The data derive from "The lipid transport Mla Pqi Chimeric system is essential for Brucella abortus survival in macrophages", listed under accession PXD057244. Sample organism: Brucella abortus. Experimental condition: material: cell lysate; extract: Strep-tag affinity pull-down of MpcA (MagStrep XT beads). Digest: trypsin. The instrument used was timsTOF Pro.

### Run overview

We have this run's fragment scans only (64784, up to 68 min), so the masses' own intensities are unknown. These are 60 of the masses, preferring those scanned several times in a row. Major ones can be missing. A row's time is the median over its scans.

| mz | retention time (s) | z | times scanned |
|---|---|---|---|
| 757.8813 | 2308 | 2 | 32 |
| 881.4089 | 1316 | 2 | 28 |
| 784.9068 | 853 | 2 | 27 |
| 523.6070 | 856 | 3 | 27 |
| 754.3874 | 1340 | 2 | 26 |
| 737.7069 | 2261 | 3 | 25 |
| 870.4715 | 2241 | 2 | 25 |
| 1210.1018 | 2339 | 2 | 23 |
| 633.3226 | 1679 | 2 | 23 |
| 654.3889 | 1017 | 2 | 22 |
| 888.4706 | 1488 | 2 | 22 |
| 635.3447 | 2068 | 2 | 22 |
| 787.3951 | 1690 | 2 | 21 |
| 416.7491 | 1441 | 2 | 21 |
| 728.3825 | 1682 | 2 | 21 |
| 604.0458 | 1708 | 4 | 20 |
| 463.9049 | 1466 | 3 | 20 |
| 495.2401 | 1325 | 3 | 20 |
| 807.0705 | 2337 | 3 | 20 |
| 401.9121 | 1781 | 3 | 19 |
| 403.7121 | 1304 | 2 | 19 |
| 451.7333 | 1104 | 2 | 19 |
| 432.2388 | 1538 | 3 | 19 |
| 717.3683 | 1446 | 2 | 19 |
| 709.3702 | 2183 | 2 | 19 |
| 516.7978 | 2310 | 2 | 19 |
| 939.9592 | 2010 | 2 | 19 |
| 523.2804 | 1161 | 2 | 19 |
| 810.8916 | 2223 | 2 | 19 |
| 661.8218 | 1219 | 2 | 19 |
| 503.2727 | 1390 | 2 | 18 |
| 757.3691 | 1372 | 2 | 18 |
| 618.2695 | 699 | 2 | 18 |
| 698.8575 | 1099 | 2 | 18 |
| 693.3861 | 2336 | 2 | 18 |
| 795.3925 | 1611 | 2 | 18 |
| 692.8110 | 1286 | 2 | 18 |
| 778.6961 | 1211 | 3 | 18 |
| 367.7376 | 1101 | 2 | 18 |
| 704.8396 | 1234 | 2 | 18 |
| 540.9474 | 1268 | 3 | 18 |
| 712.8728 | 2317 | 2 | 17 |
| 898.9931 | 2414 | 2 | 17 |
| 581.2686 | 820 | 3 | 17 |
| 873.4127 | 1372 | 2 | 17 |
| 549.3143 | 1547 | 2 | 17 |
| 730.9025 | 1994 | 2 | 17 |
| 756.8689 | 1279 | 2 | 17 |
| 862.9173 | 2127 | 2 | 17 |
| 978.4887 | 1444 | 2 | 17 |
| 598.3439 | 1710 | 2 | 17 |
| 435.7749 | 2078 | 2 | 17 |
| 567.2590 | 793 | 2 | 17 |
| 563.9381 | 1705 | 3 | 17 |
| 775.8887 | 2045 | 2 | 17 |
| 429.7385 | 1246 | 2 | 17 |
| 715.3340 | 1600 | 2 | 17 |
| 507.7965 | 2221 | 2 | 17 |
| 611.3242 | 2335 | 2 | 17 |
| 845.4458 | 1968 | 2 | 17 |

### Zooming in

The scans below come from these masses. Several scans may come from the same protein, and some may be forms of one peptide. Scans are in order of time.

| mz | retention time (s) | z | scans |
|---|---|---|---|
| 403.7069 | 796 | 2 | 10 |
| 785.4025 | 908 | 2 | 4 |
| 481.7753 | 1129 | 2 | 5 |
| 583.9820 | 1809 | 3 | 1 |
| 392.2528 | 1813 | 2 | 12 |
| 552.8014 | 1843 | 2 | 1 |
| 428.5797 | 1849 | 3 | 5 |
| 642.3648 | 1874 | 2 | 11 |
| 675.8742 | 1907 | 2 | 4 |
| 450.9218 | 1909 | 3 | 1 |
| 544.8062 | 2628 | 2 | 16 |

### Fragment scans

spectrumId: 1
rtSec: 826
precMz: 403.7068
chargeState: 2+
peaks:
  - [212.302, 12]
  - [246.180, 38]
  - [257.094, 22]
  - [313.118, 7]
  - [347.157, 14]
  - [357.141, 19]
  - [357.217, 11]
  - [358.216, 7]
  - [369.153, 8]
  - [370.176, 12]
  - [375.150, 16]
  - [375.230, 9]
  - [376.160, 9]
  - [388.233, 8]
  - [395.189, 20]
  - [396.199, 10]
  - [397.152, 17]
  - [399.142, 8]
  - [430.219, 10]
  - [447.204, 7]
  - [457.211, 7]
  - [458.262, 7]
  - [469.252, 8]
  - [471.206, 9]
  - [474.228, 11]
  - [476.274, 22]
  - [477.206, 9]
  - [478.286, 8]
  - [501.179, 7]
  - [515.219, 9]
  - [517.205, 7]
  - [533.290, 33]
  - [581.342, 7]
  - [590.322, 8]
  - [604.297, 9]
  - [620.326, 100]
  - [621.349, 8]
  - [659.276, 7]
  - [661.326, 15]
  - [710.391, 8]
Plausible peptides:
1. WSGTEVK, probability 99%
Source protein: Co-chaperonin GroES (groES, P0CB34)
What each peak is:
mz,ion
246.180,y2
357.217,y3-H2O
375.150,int. SGTE
375.230,y3
395.189,precursor-NH3++
458.262,y4-H2O
476.274,y4
533.290,y5
620.326,y6

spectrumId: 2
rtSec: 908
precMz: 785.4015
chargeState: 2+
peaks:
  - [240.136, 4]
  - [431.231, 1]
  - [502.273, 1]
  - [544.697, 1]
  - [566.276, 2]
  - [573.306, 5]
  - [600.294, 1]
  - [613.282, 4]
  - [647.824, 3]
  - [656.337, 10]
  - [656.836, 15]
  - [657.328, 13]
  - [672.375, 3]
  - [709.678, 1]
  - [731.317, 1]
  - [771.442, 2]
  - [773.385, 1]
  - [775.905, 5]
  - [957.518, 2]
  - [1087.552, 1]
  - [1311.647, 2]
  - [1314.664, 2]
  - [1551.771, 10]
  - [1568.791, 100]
Plausible peptides:
1. EKPQEGEVVAAGAGAR selected as M+1, probability 45%
2. EKPQ[+0.9840]EGEVVAAGAGAR, probability 35%
The 1 Da shift has two readings: isotope or deamidation.
Source protein: Co-chaperonin GroES (groES, P0CB34), if the peptide is right
What each peak is, assuming the first:
mz,ion
240.136,b2-H2O
431.231,y5
502.273,y6
573.306,y7
647.824,y14-NH3++
656.337,y14++
656.836,y14++ M+1
672.375,y8
771.442,y9
775.905,precursor-H2O++
957.518,y11
1311.647,y14
1568.791,precursor

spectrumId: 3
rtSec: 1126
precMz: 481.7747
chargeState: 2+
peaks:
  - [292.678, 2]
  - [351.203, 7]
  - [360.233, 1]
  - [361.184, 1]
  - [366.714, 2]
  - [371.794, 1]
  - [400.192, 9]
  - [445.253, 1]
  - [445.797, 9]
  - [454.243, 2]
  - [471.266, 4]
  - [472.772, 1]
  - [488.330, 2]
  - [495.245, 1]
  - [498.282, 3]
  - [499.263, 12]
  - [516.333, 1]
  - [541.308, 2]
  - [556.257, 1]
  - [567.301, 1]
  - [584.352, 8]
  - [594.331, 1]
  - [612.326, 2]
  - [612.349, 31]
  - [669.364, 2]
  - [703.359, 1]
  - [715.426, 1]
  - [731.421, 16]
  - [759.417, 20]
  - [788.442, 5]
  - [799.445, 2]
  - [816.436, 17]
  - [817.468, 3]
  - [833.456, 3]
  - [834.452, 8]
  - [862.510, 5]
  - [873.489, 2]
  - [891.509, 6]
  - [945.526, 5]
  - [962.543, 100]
Plausible peptides:
1. AGDRVLFGK, probability 99%
Source protein: Co-chaperonin GroES (groES, P0CB34)
What each peak is:
mz,ion
351.203,y3
360.233,y6++
400.192,b4
471.266,a5
472.772,precursor-H2O++
499.263,b5
516.333,int. RVLF
584.352,a6
594.331,b6-H2O
612.349,b6
731.421,a7
759.417,b7
788.442,a8
816.436,b8
873.489,y8-H2O
891.509,y8
962.543,precursor

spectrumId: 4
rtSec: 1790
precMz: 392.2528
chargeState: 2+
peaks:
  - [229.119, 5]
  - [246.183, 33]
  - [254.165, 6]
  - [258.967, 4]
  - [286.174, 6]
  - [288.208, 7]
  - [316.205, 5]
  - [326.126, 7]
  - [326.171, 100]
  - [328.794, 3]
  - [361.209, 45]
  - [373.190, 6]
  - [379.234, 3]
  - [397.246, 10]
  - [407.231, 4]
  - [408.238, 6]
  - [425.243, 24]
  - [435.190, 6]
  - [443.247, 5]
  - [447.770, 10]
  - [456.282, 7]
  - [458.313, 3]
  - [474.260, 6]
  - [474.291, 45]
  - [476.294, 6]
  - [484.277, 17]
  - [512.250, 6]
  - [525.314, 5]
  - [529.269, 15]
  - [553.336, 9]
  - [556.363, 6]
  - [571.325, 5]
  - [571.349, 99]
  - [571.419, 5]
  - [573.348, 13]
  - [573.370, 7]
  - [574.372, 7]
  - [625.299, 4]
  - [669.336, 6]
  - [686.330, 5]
Plausible peptides:
1. LVPLDVK, probability 95%
Source protein: Co-chaperonin GroES (groES, P0CB34)
What each peak is:
mz,ion
229.119,int. LD
246.183,y2
286.174,y5++
326.171,int. PLD
361.209,y3
425.243,int. VPLD
456.282,y4-H2O
474.291,y4
553.336,y5-H2O
571.349,y5

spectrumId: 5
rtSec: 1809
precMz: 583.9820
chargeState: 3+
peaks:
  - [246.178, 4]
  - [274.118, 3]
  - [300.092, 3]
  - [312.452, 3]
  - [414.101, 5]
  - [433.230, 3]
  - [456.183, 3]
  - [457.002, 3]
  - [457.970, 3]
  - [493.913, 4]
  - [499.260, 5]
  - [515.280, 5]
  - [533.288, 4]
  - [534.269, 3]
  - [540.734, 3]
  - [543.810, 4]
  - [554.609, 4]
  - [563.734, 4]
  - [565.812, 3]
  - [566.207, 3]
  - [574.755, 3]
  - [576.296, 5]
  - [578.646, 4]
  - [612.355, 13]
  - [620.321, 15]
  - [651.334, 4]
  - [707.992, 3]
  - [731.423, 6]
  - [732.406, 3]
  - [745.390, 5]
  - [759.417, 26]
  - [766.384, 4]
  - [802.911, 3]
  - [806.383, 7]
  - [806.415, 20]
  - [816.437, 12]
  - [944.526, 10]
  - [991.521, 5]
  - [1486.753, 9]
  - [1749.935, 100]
Relative to scan 3, the neutral mass is about 787.39 Da heavier. Shared peaks include that scan's b5, b6, b7 and b8.
Plausible peptides:
1. AGDRVLFGKWSGTEVK, probability 99%
Source protein: Co-chaperonin GroES (groES, P0CB34)
What each peak is:
mz,ion
246.178,y2
274.118,int. WS
499.260,b5
515.280,y5-H2O
533.288,y5
565.812,b10++
612.355,b6
620.321,y6
731.423,a7
759.417,b7
802.911,y14-NH3++
806.415,y7
816.437,b8
944.526,b9
991.521,y9
1486.753,b14-H2O
1749.935,precursor

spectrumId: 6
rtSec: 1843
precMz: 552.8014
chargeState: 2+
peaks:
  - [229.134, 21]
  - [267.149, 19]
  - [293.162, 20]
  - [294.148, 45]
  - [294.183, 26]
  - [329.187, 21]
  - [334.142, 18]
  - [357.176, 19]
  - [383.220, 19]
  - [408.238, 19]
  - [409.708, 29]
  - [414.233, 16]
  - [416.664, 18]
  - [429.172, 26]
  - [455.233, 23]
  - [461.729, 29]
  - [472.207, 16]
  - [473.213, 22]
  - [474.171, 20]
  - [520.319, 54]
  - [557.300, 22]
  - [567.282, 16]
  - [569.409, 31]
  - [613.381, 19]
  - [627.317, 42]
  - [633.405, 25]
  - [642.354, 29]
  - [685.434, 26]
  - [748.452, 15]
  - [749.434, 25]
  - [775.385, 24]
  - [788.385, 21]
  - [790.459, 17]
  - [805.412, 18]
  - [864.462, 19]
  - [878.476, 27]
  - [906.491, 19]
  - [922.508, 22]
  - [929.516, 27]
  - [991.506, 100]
Plausible peptides:
1. IGGEDLLIM[+15.9949]K, probability 99%
Source protein: Co-chaperonin GroES (groES, P0CB34)
What each peak is:
mz,ion
294.148,y2
357.176,b4
472.207,b5
520.319,y4
567.282,b6-H2O
633.405,y5
991.506,y9

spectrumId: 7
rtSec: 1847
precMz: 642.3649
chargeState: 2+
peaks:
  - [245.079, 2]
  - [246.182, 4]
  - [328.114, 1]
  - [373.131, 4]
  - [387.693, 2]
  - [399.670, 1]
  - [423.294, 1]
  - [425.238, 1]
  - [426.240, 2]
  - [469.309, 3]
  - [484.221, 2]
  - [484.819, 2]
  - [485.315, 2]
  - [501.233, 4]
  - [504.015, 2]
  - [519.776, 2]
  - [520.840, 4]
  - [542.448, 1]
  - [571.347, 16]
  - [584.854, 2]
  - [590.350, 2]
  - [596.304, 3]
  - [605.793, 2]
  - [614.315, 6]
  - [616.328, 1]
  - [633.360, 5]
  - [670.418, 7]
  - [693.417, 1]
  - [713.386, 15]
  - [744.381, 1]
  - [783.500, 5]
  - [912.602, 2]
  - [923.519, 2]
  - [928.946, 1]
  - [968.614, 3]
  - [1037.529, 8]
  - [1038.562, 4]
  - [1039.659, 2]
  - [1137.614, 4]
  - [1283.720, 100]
Plausible peptides:
1. DEAGKLVPLDVK, probability 99%
Source protein: Co-chaperonin GroES (groES, P0CB34)
What each peak is:
mz,ion
245.079,b2
246.182,y2
373.131,b4
425.238,int. VPLD
484.819,y9++
501.233,b5
519.776,b10++
571.347,y5
584.854,y11++
596.304,b6-H2O
614.315,b6
633.360,precursor-H2O++
670.418,y6
713.386,b7
783.500,y7
923.519,b9
968.614,y9
1038.562,b10
1039.659,y10
1137.614,b11
1283.720,precursor

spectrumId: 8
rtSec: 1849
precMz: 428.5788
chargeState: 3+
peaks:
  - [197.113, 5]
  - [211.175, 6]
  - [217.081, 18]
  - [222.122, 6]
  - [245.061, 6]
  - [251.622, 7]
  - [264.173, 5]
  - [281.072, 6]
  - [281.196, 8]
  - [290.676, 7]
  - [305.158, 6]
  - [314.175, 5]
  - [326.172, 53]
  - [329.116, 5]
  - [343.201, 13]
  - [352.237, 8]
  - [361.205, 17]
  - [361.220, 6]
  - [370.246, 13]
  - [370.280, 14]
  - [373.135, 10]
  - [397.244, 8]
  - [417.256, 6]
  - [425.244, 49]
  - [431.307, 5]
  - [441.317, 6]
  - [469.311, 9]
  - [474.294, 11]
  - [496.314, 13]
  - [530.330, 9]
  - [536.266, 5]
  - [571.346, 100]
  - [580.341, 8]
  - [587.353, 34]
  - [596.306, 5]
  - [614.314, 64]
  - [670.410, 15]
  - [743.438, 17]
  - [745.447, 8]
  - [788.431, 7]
Same neutral mass as scan 7, at another charge and at about the same time. Recurring here: that scan's b4, b6, y5 and y6.
Plausible peptides:
1. DEAGKLVPLDVK, probability 90%
Source protein: Co-chaperonin GroES (groES, P0CB34)
What each peak is:
mz,ion
217.081,a2
326.172,int. PLD
343.201,y3-H2O
361.205,y3
370.246,int. AGKL
373.135,b4
474.294,y4
571.346,y5
596.306,b6-H2O
614.314,b6
670.410,y6

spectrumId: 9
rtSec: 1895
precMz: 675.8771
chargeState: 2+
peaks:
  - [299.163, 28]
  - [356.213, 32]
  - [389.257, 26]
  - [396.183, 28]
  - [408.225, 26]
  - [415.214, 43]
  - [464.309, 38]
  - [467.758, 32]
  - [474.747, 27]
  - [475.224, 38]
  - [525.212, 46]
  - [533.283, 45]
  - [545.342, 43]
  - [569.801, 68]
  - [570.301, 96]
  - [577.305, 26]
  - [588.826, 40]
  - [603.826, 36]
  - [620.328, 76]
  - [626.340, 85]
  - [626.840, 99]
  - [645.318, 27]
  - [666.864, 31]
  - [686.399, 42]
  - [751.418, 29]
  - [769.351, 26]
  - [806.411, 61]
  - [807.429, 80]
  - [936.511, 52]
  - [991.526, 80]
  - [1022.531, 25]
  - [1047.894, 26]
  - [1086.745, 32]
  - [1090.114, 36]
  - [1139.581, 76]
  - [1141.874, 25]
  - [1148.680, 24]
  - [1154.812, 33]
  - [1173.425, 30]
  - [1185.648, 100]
Compared with scan 5, the neutral mass is about 399.18 Da lighter. Recurring here: that scan's y5, y6, y7 and y9. Moved by the same mass: scan 5's b9 to 545.342 (b5 here).
Plausible peptides:
1. VLFGKWSGTEVK, probability 99%
Source protein: Co-chaperonin GroES (groES, P0CB34)
What each peak is:
mz,ion
467.758,y8++
533.283,y5
545.342,b5
569.801,y10++
620.328,y6
626.340,y11++
626.840,y11++ M+1
666.864,precursor-H2O++
806.411,y7
991.526,y9

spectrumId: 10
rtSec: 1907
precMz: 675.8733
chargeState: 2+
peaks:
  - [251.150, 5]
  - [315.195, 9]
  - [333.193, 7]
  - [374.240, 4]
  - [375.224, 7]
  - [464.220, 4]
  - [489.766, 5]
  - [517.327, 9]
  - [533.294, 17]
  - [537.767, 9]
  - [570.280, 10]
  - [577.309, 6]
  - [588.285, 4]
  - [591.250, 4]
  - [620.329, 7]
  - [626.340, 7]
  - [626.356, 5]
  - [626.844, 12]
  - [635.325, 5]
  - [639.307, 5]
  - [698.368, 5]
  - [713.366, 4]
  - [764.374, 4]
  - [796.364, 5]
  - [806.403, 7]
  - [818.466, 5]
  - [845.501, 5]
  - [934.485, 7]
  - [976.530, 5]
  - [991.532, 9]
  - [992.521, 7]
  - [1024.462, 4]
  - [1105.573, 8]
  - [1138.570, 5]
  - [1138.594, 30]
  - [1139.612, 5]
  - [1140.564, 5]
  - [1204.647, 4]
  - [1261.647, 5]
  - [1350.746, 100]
Same precursor as scan 9 and at about the same time. Shared peaks include scan 9's y5, y6, y7, y9 and y11++.
Plausible peptides:
1. VLFGKWSGTEVK, probability 99%
Source protein: Co-chaperonin GroES (groES, P0CB34)
What each peak is:
mz,ion
333.193,int. FGK
375.224,y3
533.294,y5
620.329,y6
626.340,y11++
806.403,y7
818.466,b7
934.485,y8
976.530,b9
991.532,y9
1105.573,b10
1138.594,y10
1204.647,b11
1350.746,precursor

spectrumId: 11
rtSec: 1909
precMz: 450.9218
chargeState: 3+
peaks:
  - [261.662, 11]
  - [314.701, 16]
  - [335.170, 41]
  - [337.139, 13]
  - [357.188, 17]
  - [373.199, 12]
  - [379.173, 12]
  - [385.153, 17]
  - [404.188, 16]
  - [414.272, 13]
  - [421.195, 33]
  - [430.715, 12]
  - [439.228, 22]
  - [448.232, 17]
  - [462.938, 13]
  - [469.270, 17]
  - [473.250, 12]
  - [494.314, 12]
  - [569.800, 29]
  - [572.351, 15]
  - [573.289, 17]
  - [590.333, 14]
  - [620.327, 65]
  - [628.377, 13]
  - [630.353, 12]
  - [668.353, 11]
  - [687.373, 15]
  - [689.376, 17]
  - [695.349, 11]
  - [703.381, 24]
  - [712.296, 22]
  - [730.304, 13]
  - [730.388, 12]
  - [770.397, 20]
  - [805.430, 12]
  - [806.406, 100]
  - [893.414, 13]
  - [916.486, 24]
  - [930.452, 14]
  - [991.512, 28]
Same neutral mass as scan 9, in a different charge state and at about the same time. Shared peaks include scan 9's y6, y7, y9 and y10++.
Plausible peptides:
1. VLFGKWSGTEVK, probability 90%
Source protein: Co-chaperonin GroES (groES, P0CB34)
What each peak is:
mz,ion
569.800,y10++
620.327,y6
806.406,y7
916.486,y8-H2O
991.512,y9

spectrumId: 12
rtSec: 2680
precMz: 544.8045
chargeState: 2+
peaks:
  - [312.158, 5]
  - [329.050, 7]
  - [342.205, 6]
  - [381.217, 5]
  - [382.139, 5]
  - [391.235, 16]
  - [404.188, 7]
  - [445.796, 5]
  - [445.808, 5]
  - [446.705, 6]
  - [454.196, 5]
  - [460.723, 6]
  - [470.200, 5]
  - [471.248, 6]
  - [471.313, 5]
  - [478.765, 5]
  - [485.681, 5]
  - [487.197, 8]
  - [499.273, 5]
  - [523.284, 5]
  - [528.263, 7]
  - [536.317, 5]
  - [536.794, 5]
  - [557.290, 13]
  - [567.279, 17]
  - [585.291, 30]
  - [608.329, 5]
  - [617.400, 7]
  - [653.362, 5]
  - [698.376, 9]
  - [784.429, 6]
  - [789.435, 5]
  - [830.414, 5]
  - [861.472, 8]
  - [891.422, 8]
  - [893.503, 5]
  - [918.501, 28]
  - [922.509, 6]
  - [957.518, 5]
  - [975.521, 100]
Plausible peptides:
1. IGGEDLLIMK, probability 99%
Source protein: Co-chaperonin GroES (groES, P0CB34)
What each peak is:
mz,ion
342.205,int. DLL
391.235,y3
454.196,b5-H2O
471.248,int. EDLL
567.279,b6-H2O
585.291,b6
617.400,y5
698.376,b7
861.472,y7
918.501,y8
957.518,y9-H2O
975.521,y9

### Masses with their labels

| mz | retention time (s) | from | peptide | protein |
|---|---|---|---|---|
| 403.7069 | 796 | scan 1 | WSGTEVK | groES |
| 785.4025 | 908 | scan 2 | EKPQEGEVVAAGAGAR selected as M+1 (only a guess) | groES, if the peptide is right |
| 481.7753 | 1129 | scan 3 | AGDRVLFGK | groES |
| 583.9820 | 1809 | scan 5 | AGDRVLFGKWSGTEVK | groES |
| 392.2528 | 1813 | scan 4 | LVPLDVK | groES |
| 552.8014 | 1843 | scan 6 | IGGEDLLIM[+15.9949]K | groES |
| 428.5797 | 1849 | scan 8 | DEAGKLVPLDVK | groES |
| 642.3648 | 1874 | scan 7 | DEAGKLVPLDVK | groES |
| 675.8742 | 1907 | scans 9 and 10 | VLFGKWSGTEVK | groES |
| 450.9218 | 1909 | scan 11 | VLFGKWSGTEVK | groES |
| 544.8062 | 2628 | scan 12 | IGGEDLLIMK | groES |

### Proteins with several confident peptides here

- Scans 1, 3, 4, 5, 6, 7, 8, 9, 10, 11 and 12: 7 peptides of Co-chaperonin GroES (groES, P0CB34). These scans cover residues 52-89 of its 98 residues. Scan 2 may belong here too.